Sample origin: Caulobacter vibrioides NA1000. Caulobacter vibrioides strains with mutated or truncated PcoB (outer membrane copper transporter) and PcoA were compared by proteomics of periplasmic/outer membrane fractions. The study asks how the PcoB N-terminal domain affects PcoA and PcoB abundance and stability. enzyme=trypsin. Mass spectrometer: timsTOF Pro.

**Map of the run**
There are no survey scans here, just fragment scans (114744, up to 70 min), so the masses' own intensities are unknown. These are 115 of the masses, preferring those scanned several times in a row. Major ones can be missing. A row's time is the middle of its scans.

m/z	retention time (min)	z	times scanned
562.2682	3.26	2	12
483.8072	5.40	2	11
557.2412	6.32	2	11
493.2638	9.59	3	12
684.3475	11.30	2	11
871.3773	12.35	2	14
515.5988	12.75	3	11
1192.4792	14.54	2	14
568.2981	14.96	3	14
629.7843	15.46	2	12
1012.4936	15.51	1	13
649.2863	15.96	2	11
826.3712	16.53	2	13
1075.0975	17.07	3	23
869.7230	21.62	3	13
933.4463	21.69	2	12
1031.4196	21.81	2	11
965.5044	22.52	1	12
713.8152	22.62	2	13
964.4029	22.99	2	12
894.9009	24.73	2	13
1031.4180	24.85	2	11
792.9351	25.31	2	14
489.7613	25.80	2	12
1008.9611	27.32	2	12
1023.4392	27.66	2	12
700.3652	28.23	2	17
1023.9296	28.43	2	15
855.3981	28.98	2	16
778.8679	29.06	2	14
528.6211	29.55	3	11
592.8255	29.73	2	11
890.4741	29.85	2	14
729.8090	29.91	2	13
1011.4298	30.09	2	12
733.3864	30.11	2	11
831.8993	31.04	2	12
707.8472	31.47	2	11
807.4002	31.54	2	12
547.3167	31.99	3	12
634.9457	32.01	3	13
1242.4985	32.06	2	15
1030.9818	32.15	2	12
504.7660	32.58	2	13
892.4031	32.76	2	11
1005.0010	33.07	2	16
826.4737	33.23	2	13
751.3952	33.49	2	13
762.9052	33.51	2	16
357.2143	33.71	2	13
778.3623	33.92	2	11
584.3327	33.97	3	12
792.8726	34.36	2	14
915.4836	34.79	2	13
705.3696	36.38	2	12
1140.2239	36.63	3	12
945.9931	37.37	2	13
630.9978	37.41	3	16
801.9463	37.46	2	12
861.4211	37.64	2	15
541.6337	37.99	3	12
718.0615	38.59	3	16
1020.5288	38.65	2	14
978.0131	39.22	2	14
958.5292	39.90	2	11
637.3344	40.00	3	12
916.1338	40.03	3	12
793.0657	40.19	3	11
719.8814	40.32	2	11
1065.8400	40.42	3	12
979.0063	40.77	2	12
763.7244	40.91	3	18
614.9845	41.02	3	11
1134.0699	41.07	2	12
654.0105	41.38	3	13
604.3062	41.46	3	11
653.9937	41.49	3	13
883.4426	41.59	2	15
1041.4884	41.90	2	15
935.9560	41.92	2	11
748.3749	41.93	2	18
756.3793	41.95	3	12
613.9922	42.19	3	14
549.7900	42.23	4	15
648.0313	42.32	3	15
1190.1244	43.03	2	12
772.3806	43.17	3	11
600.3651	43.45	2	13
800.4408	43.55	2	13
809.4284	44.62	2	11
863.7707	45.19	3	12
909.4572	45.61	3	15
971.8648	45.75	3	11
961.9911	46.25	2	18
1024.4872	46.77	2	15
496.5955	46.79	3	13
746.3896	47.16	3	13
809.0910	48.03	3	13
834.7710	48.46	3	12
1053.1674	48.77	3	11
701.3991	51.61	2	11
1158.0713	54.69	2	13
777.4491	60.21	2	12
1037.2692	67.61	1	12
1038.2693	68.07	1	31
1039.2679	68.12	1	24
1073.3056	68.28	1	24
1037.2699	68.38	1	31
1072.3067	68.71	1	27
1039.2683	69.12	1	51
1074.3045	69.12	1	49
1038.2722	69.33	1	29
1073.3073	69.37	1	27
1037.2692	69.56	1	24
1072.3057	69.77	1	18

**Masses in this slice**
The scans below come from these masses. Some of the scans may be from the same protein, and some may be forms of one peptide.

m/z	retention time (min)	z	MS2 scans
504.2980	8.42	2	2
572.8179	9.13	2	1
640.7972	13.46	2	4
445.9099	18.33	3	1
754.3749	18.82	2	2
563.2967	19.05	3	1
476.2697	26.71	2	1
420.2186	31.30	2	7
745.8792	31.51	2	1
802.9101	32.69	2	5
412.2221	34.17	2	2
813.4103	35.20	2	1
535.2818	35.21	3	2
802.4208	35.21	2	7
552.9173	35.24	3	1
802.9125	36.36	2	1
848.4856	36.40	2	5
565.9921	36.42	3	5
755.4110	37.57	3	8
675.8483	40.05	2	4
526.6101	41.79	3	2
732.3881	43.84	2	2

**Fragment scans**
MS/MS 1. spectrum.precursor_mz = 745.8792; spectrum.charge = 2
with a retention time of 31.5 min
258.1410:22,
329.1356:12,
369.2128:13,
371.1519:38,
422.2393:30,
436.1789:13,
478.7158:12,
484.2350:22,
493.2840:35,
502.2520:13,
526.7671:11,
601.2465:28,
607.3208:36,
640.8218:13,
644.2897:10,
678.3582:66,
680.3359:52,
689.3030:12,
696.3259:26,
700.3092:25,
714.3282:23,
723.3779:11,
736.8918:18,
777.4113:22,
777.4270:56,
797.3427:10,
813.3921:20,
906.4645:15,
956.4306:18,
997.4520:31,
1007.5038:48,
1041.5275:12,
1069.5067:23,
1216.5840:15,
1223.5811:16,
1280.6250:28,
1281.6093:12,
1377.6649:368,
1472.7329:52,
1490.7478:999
Peaks accounted for: 422.2393 is y3 +FQK, 493.2840 is y4 +A, 607.3208 is y5 +N, 678.3582 is y6 +A, 777.4270 is y7 +V, 906.4645 is y8 +E, 1007.5038 is y9 +T, 1223.5811 is y11 +TD, 1280.6250 is y12 +G, 640.8218 is y12 2+, 1377.6649 is y13 +P, 369.2128 is b4, 484.2350 is b5 +D, 714.3282 is b7 +TE, 813.3921 is b8 +V, 1069.5067 is b11 +ANA, 1216.5840 is b12 +F, 258.1410 is y2-NH3, 680.3359 is y13-H2O 2+, 696.3259 is b7-H2O, 1490.7478 is prec, 601.2465 is int(PGTDTE)
Putative peptide: LPGTDTEVANAFQK
Certainty: 0.99

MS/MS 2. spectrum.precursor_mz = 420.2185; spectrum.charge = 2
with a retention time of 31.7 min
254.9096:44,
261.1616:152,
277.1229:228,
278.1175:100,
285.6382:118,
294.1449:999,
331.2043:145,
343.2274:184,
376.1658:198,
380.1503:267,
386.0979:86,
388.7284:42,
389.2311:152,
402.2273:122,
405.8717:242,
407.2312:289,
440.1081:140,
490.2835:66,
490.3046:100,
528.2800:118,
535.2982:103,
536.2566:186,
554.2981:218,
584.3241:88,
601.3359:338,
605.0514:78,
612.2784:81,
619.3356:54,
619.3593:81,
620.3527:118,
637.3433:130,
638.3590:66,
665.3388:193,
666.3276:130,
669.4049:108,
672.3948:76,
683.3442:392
Peaks accounted for: 294.1449 is y2 +M[Oxidation]K, 407.2312 is y3 +L, 554.2981 is y4 +F, 683.3442 is y5 +E, 277.1229 is y2-NH3, 490.3046 is y4-CH4SO, 665.3388 is y5-H2O, 666.3276 is y5-NH3, 528.2800 is b5-H2O, 261.1616 is int(FL)
Putative peptide: GVEFLM[Oxidation]K
Certainty: 0.98

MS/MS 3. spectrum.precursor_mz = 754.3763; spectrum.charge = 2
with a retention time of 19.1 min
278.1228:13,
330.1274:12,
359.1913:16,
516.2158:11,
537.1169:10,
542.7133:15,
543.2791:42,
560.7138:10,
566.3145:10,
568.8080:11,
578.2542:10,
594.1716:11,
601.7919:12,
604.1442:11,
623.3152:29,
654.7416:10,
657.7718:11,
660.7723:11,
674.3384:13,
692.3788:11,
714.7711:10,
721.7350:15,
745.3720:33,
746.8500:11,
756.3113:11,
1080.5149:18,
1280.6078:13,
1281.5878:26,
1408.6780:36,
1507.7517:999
Peaks accounted for: 692.3788 is y6, 1080.5149 is y10, 1280.6078 is y12 +AE, 1408.6780 is y13 +K, 543.2791 is b5, 359.1913 is y3-H2O, 745.3720 is prec-H2O 2+, 1507.7517 is prec
Putative peptide: VKAEDGSETTLETK
Certainty: 0.90

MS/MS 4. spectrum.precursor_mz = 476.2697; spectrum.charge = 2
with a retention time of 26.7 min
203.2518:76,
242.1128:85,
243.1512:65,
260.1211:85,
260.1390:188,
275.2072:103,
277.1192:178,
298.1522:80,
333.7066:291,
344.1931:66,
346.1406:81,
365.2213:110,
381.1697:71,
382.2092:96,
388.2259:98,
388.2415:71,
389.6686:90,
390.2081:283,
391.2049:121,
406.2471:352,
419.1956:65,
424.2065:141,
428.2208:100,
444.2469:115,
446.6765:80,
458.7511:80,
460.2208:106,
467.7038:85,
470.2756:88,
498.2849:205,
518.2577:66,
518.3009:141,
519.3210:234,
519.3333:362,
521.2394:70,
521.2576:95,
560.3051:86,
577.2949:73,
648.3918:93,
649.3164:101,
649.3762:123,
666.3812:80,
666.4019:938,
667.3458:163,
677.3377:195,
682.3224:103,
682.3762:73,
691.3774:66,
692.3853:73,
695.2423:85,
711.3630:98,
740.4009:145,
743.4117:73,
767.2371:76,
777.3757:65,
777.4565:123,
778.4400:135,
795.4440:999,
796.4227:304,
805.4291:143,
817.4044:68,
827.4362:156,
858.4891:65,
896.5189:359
Relative to scan 2, the neutral mass is about 112.10 Da heavier. Shifted by that mass: that scan's y2 to 406.2471 (y3 here), y3 to 519.3333 (y4 here), y4 to 666.4019 (y5 here), y5 to 795.4440 (y6 here).
Peaks accounted for: 275.2072 is y2 +KK, 406.2471 is y3 +M, 519.3333 is y4 +L, 666.4019 is y5 +F, 333.7066 is y5 2+, 795.4440 is y6 +E, 677.3377 is b6, 805.4291 is b7 +K, 388.2415 is y3-H2O, 649.3762 is y5-NH3
Putative peptide: GVEFLMKK
Certainty: 0.99

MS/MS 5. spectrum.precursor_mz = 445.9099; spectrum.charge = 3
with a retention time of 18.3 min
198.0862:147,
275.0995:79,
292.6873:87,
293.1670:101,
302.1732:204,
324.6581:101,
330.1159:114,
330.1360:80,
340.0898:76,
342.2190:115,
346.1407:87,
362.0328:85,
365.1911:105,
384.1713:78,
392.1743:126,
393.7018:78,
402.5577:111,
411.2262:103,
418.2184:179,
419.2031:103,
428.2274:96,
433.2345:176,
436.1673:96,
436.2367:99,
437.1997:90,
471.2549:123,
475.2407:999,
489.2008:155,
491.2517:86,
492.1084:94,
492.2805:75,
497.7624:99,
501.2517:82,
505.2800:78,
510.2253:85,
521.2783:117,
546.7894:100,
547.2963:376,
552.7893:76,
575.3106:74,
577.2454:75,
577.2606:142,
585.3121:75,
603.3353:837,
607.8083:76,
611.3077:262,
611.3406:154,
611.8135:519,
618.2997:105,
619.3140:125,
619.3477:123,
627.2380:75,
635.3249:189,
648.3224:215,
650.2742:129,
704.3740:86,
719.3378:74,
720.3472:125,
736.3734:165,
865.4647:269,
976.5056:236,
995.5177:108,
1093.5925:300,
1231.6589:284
Peaks accounted for: 418.2184 is y3 +WGR, 475.2407 is y4 +G, 603.3353 is y5 +K, 302.1732 is y5 2+, 865.4647 is y7 +YV, 433.2345 is y7 2+, 497.7624 is y8 2+ +E, 1093.5925 is y9 +V, 547.2963 is y9 2+, 611.3406 is y10 2+ +K, 342.2190 is b3 +NKV, 471.2549 is b4 +E, 552.7893 is b9 2+, 976.5056 is y8-H2O, 491.2517 is int(VEYV)
Putative peptide: NKVEYVKGWGR
Certainty: 0.99

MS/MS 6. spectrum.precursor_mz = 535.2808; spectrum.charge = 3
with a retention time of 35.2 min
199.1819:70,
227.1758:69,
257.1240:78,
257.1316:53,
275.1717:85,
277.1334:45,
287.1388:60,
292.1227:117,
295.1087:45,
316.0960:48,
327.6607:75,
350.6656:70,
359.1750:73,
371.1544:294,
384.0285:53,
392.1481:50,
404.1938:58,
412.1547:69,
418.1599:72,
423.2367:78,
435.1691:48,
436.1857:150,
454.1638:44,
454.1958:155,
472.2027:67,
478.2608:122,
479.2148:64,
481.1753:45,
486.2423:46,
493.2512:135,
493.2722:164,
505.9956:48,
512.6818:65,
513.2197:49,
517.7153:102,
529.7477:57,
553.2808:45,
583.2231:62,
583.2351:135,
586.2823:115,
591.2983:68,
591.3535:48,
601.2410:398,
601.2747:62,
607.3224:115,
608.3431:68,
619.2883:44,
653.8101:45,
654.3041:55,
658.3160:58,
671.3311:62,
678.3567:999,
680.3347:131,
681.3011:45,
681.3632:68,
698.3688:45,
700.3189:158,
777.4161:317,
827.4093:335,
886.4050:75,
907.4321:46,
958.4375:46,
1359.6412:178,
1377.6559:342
Against scan 1, this peptide measures about 113.08 Da heavier. Recurring here: scan 1's y4, y5, y6, y7 and y13. Moved by the same mass: scan 1's b7 to 827.4093 (b8 here).
Peaks accounted for: 275.1717 is y2 +QK, 493.2722 is y4 +AF, 607.3224 is y5 +N, 678.3567 is y6 +A, 777.4161 is y7 +V, 1377.6559 is y13, 227.1758 is b2 +IL, 698.3688 is b7, 827.4093 is b8 +E, 1359.6412 is y13-H2O, 680.3347 is y13-H2O 2+, 199.1819 is a2, 257.1240 is int(ANA), 371.1544 is int(PGTD), 404.1938 is int(ANAF), 472.2027 is int(PGTDT), 601.2410 is int(PGTDTE)
Putative peptide: ILPGTDTEVANAFQK
Certainty: 0.99

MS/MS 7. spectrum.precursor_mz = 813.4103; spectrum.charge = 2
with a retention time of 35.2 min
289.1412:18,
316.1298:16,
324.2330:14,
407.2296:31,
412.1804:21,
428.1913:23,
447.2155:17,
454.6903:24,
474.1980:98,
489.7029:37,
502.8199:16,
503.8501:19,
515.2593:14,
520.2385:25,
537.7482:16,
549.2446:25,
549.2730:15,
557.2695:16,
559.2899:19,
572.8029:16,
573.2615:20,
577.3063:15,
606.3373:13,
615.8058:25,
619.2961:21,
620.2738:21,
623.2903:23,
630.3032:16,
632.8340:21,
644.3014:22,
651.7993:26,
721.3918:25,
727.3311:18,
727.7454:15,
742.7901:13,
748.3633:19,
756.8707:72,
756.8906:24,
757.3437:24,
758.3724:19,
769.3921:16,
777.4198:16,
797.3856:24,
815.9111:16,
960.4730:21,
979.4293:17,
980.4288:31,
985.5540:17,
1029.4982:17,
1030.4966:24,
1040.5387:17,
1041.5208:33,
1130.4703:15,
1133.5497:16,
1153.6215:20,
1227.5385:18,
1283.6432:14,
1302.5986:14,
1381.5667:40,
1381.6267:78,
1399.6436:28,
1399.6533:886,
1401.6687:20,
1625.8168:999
Peaks accounted for: 777.4198 is y7, 1029.4982 is y9 +TE[Cation:Na], 515.2593 is y9 2+, 623.2903 is y11 2+ +TD, 1302.5986 is y12 +G, 651.7993 is y12 2+, 1399.6436 is y13 +P, 756.8707 is y14 2+ +L, 324.2330 is b3 +ILP, 1133.5497 is b11, 1381.6267 is y13-H2O, 748.3633 is y14-NH3 2+, 1625.8168 is prec
Putative peptide: ILPGTDTEVANAFQK, carrying a sodium ion in place of a proton (+21.982 Da) at an undetermined site
Certainty: 0.40

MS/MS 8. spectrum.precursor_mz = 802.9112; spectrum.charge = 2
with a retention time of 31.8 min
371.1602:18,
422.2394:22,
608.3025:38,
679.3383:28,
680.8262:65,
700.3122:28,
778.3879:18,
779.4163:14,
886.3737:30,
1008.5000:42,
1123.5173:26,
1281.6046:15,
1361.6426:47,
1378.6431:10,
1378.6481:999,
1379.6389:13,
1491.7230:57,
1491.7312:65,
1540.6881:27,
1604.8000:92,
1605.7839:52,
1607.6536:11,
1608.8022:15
Against scan 6, this peptide measures about 0.99 Da heavier. Moved by the same mass: scan 6's y5 to 608.3025, y6 to 679.3383, y13 to 1378.6481.
Peaks accounted for: 422.2394 is y3 +FQK, 608.3025 is y5 +N[Deamidated]A, 679.3383 is y6 +A, 1008.5000 is y9 +TEV, 1123.5173 is y10 +D, 1281.6046 is y12 +GT, 1378.6481 is y13 +P, 1491.7312 is y14 +L, 680.8262 is y13-H2O 2+
Putative peptide: ILPGTDTEVAN[Deamidated]AFQK
Certainty: 0.95

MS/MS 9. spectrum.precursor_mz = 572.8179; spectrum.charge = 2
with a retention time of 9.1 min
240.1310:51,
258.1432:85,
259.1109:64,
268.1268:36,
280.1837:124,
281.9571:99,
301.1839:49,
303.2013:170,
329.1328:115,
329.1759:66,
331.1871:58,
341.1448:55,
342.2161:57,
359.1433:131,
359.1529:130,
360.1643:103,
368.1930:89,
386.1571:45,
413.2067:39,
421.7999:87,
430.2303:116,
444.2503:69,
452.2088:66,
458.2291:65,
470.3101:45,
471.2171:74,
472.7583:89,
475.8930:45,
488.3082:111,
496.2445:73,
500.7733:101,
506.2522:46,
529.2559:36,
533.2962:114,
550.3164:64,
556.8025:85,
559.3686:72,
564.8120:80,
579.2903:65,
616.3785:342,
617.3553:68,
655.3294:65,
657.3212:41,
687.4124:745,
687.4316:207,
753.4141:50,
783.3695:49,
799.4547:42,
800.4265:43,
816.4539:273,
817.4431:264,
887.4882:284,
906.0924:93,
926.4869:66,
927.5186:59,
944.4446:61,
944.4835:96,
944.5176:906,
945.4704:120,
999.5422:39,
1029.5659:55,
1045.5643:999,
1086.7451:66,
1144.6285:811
Peaks accounted for: 303.2013 is y3 +GVK, 616.3785 is y6 +GAK[Carbamidomethyl], 687.4124 is y7 +A, 816.4539 is y8 +E, 887.4882 is y9 +A, 444.2503 is y9 2+, 944.5176 is y10 +G, 472.7583 is y10 2+, 1045.5643 is y11 +T, 258.1432 is b3 +VTG, 329.1759 is b4 +A, 458.2291 is b5 +E, 529.2559 is b6 +A, 657.3212 is b8 +GA, 470.3101 is y4-H2O, 926.4869 is y10-H2O, 240.1310 is b3-H2O, 413.2067 is b9-NH3 2+, 301.1839 is a4, 430.2303 is a5, 1144.6285 is prec, 359.1529 is int(TGAE)
Putative peptide: VTGAEAGAK[Carbamidomethyl]GVK
Certainty: 0.75

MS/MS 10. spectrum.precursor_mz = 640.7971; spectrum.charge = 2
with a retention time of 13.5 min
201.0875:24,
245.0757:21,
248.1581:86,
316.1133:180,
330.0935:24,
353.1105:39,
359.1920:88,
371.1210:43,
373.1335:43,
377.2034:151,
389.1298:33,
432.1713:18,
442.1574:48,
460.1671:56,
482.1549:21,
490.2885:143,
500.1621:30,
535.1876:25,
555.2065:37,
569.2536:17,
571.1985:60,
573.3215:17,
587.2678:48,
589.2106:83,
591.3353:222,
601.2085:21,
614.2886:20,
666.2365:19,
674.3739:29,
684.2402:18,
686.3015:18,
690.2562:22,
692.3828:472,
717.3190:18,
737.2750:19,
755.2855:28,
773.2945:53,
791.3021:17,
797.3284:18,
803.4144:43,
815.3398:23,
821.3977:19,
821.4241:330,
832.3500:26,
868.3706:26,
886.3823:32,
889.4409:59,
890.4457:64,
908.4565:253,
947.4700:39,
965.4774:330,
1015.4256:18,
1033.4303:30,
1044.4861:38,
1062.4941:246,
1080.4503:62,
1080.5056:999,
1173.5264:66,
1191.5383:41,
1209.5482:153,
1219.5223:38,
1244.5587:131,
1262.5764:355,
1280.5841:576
Against scan 3, the neutral mass is about 227.16 Da lighter. Recurring here: that scan's y6 and y10. Shifted by that mass: that scan's b5 to 316.1133 (b3 here).
Peaks accounted for: 248.1581 is y2 +TK, 377.2034 is y3 +E, 490.2885 is y4 +L, 591.3353 is y5 +T, 692.3828 is y6 +T, 821.4241 is y7 +E, 908.4565 is y8 +S, 965.4774 is y9 +G, 1080.5056 is y10 +D, 1209.5482 is y11 +E, 201.0875 is b2 +AE, 316.1133 is b3 +D, 373.1335 is b4 +G, 460.1671 is b5 +S, 589.2106 is b6 +E, 690.2562 is b7 +T, 791.3021 is b8 +T, 1033.4303 is b10 +LE, 359.1920 is y3-H2O, 573.3215 is y5-H2O, 674.3739 is y6-H2O, 803.4144 is y7-H2O, 890.4457 is y8-H2O, 947.4700 is y9-H2O, 1062.4941 is y10-H2O, 1191.5383 is y11-H2O, 442.1574 is b5-H2O, 571.1985 is b6-H2O, 773.2945 is b8-H2O, 886.3823 is b9-H2O, 1015.4256 is b10-H2O, 432.1713 is a5, 1280.5841 is prec, 245.0757 is int(ED), 389.1298 is int(EDGS)
Putative peptide: AEDGSETTLETK
Certainty: 0.99

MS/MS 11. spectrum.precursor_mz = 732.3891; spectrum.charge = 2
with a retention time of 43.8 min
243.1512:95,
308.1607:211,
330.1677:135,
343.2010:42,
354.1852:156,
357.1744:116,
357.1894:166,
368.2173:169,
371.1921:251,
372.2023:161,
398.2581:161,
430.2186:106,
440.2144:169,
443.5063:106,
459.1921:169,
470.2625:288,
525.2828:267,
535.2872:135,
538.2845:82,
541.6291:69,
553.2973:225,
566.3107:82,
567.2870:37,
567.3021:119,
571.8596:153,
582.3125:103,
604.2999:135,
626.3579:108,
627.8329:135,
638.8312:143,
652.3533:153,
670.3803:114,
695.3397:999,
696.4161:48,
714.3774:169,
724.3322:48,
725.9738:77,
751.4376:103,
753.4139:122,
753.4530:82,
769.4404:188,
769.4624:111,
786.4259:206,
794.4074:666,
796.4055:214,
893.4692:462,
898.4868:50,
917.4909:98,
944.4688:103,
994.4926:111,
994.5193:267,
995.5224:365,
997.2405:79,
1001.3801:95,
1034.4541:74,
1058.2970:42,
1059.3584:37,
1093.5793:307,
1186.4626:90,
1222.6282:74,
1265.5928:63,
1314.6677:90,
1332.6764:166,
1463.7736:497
Peaks accounted for: 695.3397 is y5, 794.4074 is y6 +V, 893.4692 is y7 +V, 994.5193 is y8 +T, 1093.5793 is y9 +V, 1222.6282 is y10 +E, 371.1921 is b4, 470.2625 is b5 +V, 670.3803 is b7 +TV, 769.4404 is b8 +V, 898.4868 is b9 +E, 538.2845 is y9-H2O 2+, 638.8312 is y11-NH3 2+, 1332.6764 is y12-H2O, 553.2973 is b6-H2O, 751.4376 is b8-H2O, 1463.7736 is prec, 330.1677 is int(EVT), 357.1744 is int(GAEV)
Putative peptide: LGAEVTVVEYLDR
Certainty: 0.99

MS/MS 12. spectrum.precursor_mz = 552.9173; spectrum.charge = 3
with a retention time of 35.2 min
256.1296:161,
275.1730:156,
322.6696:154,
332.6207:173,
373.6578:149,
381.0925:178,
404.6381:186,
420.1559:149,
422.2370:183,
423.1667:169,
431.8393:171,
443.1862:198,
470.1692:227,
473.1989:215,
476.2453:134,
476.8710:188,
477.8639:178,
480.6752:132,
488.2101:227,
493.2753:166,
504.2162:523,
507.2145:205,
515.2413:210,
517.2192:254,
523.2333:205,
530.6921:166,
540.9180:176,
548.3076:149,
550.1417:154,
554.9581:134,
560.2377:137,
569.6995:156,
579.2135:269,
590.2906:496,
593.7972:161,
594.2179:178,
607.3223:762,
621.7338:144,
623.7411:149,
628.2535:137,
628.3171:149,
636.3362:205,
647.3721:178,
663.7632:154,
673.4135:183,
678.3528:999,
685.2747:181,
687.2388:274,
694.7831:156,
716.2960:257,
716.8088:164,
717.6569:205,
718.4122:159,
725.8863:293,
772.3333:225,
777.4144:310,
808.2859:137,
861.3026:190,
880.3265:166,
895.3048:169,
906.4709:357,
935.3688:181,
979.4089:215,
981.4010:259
Against scan 6, this peptide measures about 52.91 Da heavier. Shared peaks include that scan's y2, y4, y5, y6 and y7. Moved by the same mass: that scan's b8 to 880.3265.
Peaks accounted for: 275.1730 is y2 +QK, 422.2370 is y3 +F, 493.2753 is y4 +A, 607.3223 is y5 +N, 678.3528 is y6 +A, 777.4144 is y7 +V, 906.4709 is y8 +E, 772.3333 is y14 2+, 880.3265 is b8, 979.4089 is b9 +V, 476.2453 is y4-NH3, 590.2906 is y5-NH3, 256.1296 is int(PGT)
Putative peptide: ILPGTDTEVANAFQK + an iron(III) ion in place of three protons (+52.911 Da) (site open)
Certainty: 0.90

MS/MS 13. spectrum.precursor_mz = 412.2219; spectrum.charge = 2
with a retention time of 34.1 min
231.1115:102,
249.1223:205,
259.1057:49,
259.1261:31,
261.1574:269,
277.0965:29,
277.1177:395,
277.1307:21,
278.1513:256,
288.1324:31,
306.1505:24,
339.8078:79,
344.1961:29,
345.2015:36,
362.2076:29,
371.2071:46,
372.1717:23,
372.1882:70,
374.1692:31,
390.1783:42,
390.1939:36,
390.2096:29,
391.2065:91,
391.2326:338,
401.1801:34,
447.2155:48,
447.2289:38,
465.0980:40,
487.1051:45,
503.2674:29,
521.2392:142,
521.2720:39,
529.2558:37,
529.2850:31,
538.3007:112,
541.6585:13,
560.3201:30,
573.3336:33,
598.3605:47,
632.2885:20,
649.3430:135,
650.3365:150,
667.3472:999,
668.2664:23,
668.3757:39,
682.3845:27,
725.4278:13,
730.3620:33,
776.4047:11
Against scan 2, this peptide measures about 15.99 Da lighter. Moved by the same mass: that scan's y2 to 278.1513, y3 to 391.2326, y4 to 538.3007, y5 to 667.3472.
Peaks accounted for: 278.1513 is y2 +MK, 391.2326 is y3 +L, 538.3007 is y4 +F, 667.3472 is y5 +E, 521.2720 is y4-NH3, 649.3430 is y5-H2O, 249.1223 is int(EF-CO), 259.1057 is int(EF-H2O), 261.1574 is int(FL), 277.1177 is int(EF), 521.2392 is int(EFLM)
Putative peptide: GVEFLMK
Certainty: 0.95

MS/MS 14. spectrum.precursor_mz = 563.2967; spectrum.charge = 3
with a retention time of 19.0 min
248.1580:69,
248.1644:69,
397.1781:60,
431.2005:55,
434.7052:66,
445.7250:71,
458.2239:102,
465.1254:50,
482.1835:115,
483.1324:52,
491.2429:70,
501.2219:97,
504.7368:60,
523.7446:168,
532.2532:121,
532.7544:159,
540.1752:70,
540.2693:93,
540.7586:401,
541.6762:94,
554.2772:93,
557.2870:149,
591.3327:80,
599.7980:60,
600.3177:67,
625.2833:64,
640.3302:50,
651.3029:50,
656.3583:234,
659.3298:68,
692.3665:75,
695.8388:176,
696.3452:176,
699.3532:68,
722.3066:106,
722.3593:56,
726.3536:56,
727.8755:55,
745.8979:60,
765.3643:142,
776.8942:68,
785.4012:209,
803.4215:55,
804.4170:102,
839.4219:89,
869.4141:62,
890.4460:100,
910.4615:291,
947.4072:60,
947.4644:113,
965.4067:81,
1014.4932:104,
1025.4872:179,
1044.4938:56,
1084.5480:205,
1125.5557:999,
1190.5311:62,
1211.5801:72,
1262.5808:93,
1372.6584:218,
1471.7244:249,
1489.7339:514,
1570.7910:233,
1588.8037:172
Peaks accounted for: 248.1580 is y2 +TK, 591.3327 is y5 +TLE, 803.4215 is y7 +ET[Dehydrated], 890.4460 is y8 +S, 445.7250 is y8 2+, 947.4644 is y9 +G, 1262.5808 is y12 +AED, 695.8388 is y13 2+ +K, 1489.7339 is y14 +V, 1588.8037 is y15 +V, 1014.4932 is b10, 599.7980 is b12 2+ +T[Dehydrated]T, 656.3583 is y6-H2O, 785.4012 is y7-H2O, 1044.4938 is y10-H2O, 1372.6584 is y13-H2O, 1471.7244 is y14-H2O, 1570.7910 is y15-H2O, 540.2693 is b11-H2O 2+, 540.7586 is b11-NH3 2+, 557.2870 is prec-H2O 3+, 696.3452 is y13 2+ iso1
Putative peptide: VVVKAEDGSET[Dehydrated]TLETK
Certainty: 0.80

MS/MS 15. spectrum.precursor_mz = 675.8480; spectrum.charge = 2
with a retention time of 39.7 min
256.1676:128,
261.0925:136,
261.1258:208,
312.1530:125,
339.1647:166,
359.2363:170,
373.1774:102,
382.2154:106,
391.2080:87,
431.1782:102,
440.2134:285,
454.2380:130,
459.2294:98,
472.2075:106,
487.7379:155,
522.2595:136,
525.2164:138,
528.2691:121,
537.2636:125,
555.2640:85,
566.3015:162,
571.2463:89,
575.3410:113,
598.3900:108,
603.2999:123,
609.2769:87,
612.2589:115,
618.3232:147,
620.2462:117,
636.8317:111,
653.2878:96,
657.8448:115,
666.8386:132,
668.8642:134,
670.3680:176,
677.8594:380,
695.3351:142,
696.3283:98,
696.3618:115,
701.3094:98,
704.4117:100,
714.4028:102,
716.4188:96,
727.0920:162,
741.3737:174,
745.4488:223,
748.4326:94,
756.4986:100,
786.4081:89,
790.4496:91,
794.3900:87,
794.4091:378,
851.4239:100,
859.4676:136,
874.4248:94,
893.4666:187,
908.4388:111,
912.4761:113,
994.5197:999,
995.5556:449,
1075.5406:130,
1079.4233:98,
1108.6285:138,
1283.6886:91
Compared with scan 11, this peptide measures about 113.08 Da lighter. The peaks in common include that scan's y5, y6, y7 and y8.
Peaks accounted for: 566.3015 is y4, 695.3351 is y5 +E, 794.4091 is y6 +V, 893.4666 is y7 +V, 994.5197 is y8 +T, 603.2999 is y10-NH3 2+, 339.1647 is b4-H2O, 440.2134 is b5-H2O, 666.8386 is prec-H2O 2+
Putative peptide: GAEVTVVEYLDR
Certainty: 0.90

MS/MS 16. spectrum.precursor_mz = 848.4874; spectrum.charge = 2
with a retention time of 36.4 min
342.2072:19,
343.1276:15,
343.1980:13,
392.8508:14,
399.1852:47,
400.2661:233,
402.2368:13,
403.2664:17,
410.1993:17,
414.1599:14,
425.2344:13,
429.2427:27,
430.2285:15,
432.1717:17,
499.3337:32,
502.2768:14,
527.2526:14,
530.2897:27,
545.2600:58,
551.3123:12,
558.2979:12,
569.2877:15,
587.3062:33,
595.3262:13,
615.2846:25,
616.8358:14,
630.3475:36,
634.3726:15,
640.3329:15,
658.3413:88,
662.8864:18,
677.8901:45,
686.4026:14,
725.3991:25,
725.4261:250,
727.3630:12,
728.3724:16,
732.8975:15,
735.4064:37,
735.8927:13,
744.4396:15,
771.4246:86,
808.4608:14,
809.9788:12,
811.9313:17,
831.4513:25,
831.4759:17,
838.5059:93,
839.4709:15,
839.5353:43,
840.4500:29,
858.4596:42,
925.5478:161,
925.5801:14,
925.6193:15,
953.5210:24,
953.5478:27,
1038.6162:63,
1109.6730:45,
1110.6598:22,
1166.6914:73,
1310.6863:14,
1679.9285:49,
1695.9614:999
Peaks accounted for: 400.2661 is y3 +PKR, 499.3337 is y4 +V, 725.4261 is y6 +PE, 838.5059 is y7 +L, 925.5478 is y8 +S, 1038.6162 is y9 +L, 1109.6730 is y10 +A, 1166.6914 is y11 +G, 634.3726 is y12 2+ +T, 677.8901 is y13 2+ +S, 735.4064 is y14 2+ +D, 342.2072 is b3 +IID, 429.2427 is b4 +S, 530.2897 is b5 +T, 587.3062 is b6 +G, 658.3413 is b7 +A, 771.4246 is b8 +L, 858.4596 is b9 +S, 569.2877 is b6-H2O, 640.3329 is b7-H2O, 840.4500 is b9-H2O, 953.5210 is b10-H2O, 630.3475 is a7, 839.4709 is prec-H2O 2+, 1695.9614 is prec, 343.1980 is int(TGAL)
Putative peptide: IIDSTGALSLPEVPKR
Certainty: 0.99

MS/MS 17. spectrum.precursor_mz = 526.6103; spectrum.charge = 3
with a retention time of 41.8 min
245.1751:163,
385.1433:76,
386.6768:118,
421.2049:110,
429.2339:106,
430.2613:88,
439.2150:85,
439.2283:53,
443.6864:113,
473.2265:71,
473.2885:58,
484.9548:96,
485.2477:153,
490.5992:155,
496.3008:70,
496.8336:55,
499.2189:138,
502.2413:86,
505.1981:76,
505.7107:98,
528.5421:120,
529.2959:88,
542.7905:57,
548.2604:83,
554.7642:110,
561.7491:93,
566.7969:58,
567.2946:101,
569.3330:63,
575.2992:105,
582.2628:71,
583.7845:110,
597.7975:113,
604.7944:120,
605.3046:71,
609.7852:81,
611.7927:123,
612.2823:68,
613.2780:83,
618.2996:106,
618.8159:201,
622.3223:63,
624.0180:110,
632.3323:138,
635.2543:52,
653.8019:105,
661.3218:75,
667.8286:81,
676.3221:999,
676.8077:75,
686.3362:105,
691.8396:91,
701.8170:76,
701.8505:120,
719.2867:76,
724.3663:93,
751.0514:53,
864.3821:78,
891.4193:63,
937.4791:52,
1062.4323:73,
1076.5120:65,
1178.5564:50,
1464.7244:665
Peaks accounted for: no assignments
Putative peptide: no confident match

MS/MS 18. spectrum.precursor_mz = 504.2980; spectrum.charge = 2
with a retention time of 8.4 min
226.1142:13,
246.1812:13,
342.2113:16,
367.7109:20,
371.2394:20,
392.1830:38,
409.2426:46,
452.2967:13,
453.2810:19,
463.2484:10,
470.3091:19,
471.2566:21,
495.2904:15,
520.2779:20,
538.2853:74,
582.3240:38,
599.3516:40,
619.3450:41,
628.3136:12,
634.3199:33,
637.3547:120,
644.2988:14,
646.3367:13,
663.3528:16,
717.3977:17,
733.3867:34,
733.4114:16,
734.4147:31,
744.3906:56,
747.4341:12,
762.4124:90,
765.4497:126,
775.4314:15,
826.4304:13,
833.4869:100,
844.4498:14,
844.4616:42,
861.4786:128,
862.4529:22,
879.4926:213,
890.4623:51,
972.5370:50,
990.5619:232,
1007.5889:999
Peaks accounted for: 246.1812 is y2 +VK, 409.2426 is y3 +Y, 538.2853 is y4 +E, 637.3547 is y5 +V, 765.4497 is y6 +K, 879.4926 is y7 +N, 371.2394 is b3 +KNK, 470.3091 is b4 +V, 599.3516 is b5 +E, 762.4124 is b6 +Y, 861.4786 is b7 +V, 520.2779 is y4-H2O, 619.3450 is y5-H2O, 747.4341 is y6-H2O, 452.2967 is b4-H2O, 453.2810 is b4-NH3, 582.3240 is b5-NH3, 844.4616 is b7-NH3, 734.4147 is a6, 833.4869 is a7, 495.2904 is prec-H2O 2+, 1007.5889 is prec, 342.2113 is int(NKV), 392.1830 is int(VEY), 471.2566 is int(NKVE)
Putative peptide: KNKVEYVK
Certainty: 0.99

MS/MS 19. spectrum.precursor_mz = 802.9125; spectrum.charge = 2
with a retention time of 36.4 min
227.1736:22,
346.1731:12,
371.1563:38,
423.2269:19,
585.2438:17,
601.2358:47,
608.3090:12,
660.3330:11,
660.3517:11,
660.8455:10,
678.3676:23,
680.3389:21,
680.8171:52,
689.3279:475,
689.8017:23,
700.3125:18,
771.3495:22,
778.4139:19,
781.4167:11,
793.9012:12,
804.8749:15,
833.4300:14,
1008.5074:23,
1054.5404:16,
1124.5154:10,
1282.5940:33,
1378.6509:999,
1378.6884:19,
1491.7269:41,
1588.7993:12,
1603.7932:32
The same precursor as scan 8, but 5 min later. A modification may sit on another residue here, which would move the fragments between the two sites. Recurring here: scan 8's y5, y9, y13 and y14.
Peaks accounted for: 423.2269 is y3 +FQ[Deamidated]K, 608.3090 is y5 +NA, 778.4139 is y7 +VA, 1008.5074 is y9 +TE, 1378.6509 is y13, 1491.7269 is y14 +L, 227.1736 is b2 +IL, 680.8171 is y13-H2O 2+, 793.9012 is prec-H2O 2+, 371.1563 is int(PGTD)
Putative peptide: ILPGTDTEVANAFQ[Deamidated]K
Certainty: 0.75
Alternative assignments: ILPGTDTEVAN[Deamidated]AFQK [0.05]
The fragments leave the site open.

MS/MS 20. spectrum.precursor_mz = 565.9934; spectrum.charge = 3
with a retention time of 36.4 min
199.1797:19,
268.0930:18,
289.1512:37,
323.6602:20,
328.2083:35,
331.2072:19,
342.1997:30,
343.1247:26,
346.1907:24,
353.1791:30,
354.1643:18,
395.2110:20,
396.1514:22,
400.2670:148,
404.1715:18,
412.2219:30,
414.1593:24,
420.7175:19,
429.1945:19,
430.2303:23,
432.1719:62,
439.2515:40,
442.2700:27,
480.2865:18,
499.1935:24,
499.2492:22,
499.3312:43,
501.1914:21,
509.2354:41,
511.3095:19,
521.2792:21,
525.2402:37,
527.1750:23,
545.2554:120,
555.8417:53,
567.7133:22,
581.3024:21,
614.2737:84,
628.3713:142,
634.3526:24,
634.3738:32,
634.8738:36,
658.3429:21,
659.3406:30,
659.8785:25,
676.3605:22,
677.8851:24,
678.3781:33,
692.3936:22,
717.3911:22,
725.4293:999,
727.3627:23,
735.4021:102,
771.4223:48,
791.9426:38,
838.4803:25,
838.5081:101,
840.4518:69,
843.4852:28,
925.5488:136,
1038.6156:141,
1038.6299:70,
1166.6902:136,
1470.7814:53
The same neutral mass as scan 16, in a different charge state and at about the same time. Recurring here: that scan's y6, y7, y8, y9, y11, y12 2+, y13 2+ and y14 2+.
Peaks accounted for: 400.2670 is y3 +PKR, 499.3312 is y4 +V, 628.3713 is y5 +E, 725.4293 is y6 +P, 838.5081 is y7 +L, 925.5488 is y8 +S, 1038.6299 is y9 +L, 1166.6902 is y11 +GA, 634.3738 is y12 2+ +T, 677.8851 is y13 2+ +S, 735.4021 is y14 2+ +D, 791.9426 is y15 2+ +I, 342.1997 is b3 +IID, 658.3429 is b7, 771.4223 is b8 +L, 511.3095 is y9-NH3 2+, 840.4518 is b9-H2O, 199.1797 is a2, 439.2515 is int(LPEV), 634.8738 is y12 2+ iso1
Putative peptide: IIDSTGALSLPEVPKR
Certainty: 0.99

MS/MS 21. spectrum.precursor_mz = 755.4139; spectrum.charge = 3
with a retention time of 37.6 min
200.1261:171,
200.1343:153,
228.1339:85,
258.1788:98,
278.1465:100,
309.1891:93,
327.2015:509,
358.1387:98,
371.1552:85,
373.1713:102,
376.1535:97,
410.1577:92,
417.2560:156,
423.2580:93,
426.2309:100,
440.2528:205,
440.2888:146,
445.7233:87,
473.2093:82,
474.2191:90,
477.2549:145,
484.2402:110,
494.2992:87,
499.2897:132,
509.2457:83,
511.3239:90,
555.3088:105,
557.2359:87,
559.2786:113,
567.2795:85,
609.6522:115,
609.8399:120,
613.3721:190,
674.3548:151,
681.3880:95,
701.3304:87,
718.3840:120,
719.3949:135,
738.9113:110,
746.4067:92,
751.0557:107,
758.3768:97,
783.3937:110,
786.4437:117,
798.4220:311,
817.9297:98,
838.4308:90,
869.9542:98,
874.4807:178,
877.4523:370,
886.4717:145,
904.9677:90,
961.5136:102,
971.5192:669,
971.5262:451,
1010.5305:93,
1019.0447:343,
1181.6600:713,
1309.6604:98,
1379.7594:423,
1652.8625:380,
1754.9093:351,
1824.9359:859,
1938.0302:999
Peaks accounted for: 417.2560 is y3 +NKR, 718.3840 is y6 +SVD, 874.4807 is y8 +GV, 971.5262 is y9 +P, 1181.6600 is y11 +PL, 1379.7594 is y13 +PT, 798.4220 is y15 2+ +SE, 1652.8625 is y16 +G, 877.4523 is y17 2+ +T, 1824.9359 is y18 +A, 1938.0302 is y19 +I, 1019.0447 is y20 2+ +V, 228.1339 is b2 +NI, 327.2015 is b3 +V, 440.2888 is b4 +I, 511.3239 is b5 +A, 477.2549 is y9-H2O 2+, 681.3880 is y13-H2O 2+, 817.9297 is y16-H2O 2+, 1010.5305 is y20-NH3 2+, 309.1891 is b3-H2O, 423.2580 is b4-NH3, 494.2992 is b5-NH3, 371.1552 is int(GSEP), 440.2528 is int(PGVSV)
Putative peptide: NIVIATGSEPTPLPGVSVDNKR
Certainty: 0.99

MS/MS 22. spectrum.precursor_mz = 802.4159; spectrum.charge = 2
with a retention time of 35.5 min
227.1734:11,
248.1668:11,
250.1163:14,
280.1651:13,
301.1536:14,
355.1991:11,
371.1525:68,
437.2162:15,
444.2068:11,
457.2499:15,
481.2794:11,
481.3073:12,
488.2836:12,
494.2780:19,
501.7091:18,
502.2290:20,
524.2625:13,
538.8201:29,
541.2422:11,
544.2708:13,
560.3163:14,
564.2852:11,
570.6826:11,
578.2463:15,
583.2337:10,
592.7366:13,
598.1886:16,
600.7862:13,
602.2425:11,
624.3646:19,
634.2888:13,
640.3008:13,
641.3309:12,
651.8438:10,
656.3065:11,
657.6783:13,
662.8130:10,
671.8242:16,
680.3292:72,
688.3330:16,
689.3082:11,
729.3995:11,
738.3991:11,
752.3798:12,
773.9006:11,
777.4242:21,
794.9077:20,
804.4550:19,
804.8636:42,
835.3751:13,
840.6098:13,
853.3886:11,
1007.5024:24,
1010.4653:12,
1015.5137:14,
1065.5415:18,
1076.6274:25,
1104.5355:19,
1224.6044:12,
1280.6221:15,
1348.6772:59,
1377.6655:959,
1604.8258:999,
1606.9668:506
The same neutral mass as scan 6, in a different charge state and at about the same time. Recurring here: scan 6's b2, y7 and y13.
Peaks accounted for: 777.4242 is y7, 1007.5024 is y9 +TE, 1280.6221 is y12 +GTD, 1377.6655 is y13 +P, 227.1734 is b2 +IL, 1104.5355 is y10-H2O, 680.3292 is y13-H2O 2+, 371.1525 is int(PGTD)
Putative peptide: ILPGTDTEVANAFQK
Certainty: 0.90

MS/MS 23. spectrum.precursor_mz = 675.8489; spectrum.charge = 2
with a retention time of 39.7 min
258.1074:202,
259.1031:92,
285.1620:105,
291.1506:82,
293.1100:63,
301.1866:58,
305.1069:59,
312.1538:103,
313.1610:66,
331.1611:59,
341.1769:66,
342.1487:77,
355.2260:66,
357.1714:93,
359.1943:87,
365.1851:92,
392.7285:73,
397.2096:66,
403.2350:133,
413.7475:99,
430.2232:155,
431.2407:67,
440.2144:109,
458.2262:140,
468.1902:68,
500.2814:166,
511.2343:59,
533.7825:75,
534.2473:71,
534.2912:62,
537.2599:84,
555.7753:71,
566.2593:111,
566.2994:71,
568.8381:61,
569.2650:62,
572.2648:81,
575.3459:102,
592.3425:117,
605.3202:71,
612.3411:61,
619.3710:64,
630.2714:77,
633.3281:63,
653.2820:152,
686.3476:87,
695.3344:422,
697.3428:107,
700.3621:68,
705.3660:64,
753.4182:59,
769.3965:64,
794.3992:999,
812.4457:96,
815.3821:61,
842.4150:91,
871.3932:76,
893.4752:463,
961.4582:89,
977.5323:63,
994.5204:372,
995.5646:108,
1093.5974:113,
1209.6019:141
Same precursor as scan 15 and at about the same time. Shared peaks include that scan's y4, y5, y6, y7 and y8.
Peaks accounted for: 403.2350 is y3 +LDR, 566.2994 is y4 +Y, 695.3344 is y5 +E, 794.3992 is y6 +V, 893.4752 is y7 +V, 994.5204 is y8 +T, 1093.5974 is y9 +V, 258.1074 is b3 +GAE, 357.1714 is b4 +V, 458.2262 is b5 +T, 440.2144 is b5-H2O
Putative peptide: GAEVTVVEYLDR
Certainty: 0.99

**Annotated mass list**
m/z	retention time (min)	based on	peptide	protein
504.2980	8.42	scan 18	KNKVEYVK	Dihydrolipoyl dehydrogenase (A0A0H3C3C8)
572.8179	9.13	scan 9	VTGAEAGAK[Carbamidomethyl]GVK (uncertain)	Dihydrolipoyl dehydrogenase (A0A0H3C3C8), if the peptide is right
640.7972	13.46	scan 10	AEDGSETTLETK	Dihydrolipoyl dehydrogenase (A0A0H3C3C8)
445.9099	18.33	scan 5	NKVEYVKGWGR	Dihydrolipoyl dehydrogenase (A0A0H3C3C8)
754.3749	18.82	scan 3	VKAEDGSETTLETK	Dihydrolipoyl dehydrogenase (A0A0H3C3C8)
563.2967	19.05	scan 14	VVVKAEDGSET[Dehydrated]TLETK (uncertain)	Dihydrolipoyl dehydrogenase (A0A0H3C3C8), if the peptide is right
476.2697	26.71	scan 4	GVEFLMKK	Dihydrolipoyl dehydrogenase (A0A0H3C3C8)
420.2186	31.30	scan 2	GVEFLM[Oxidation]K	Dihydrolipoyl dehydrogenase (A0A0H3C3C8)
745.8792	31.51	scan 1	LPGTDTEVANAFQK	Dihydrolipoyl dehydrogenase (A0A0H3C3C8)
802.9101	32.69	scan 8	ILPGTDTEVAN[Deamidated]AFQK	Dihydrolipoyl dehydrogenase (A0A0H3C3C8)
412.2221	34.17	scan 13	GVEFLMK	Dihydrolipoyl dehydrogenase (A0A0H3C3C8)
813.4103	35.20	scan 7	ILPGTDTEVANAFQK and a sodium ion in place of a proton (+21.982 Da), position not fixed by the fragments (only a guess)	Dihydrolipoyl dehydrogenase (A0A0H3C3C8), if the peptide is right
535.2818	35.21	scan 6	ILPGTDTEVANAFQK	Dihydrolipoyl dehydrogenase (A0A0H3C3C8)
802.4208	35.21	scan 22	ILPGTDTEVANAFQK	Dihydrolipoyl dehydrogenase (A0A0H3C3C8)
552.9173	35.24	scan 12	ILPGTDTEVANAFQK plus an iron(III) ion in place of three protons (+52.911 Da), site not determined	Dihydrolipoyl dehydrogenase (A0A0H3C3C8)
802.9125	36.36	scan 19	ILPGTDTEVANAFQ[Deamidated]K (uncertain)	Dihydrolipoyl dehydrogenase (A0A0H3C3C8), if the peptide is right
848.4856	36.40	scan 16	IIDSTGALSLPEVPKR	Dihydrolipoyl dehydrogenase (A0A0H3C3C8)
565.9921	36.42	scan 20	IIDSTGALSLPEVPKR	Dihydrolipoyl dehydrogenase (A0A0H3C3C8)
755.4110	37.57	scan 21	NIVIATGSEPTPLPGVSVDNKR	Dihydrolipoyl dehydrogenase (A0A0H3C3C8)
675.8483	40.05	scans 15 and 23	GAEVTVVEYLDR	Dihydrolipoyl dehydrogenase (A0A0H3C3C8)
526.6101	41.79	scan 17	unlabelled	-
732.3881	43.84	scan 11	LGAEVTVVEYLDR	Dihydrolipoyl dehydrogenase (A0A0H3C3C8)

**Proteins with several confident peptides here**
- Scans 1, 2, 3, 4, 5, 6, 8, 10, 11, 12, 13, 15, 16, 18, 20, 21, 22 and 23: 12 peptides of Dihydrolipoyl dehydrogenase (CCNA_00346, A0A0H3C3C8). These scans cover residues 98-116, 125-176 and 196-223 of its 466 residues. Scans 7, 9, 14 and 19 may belong here too.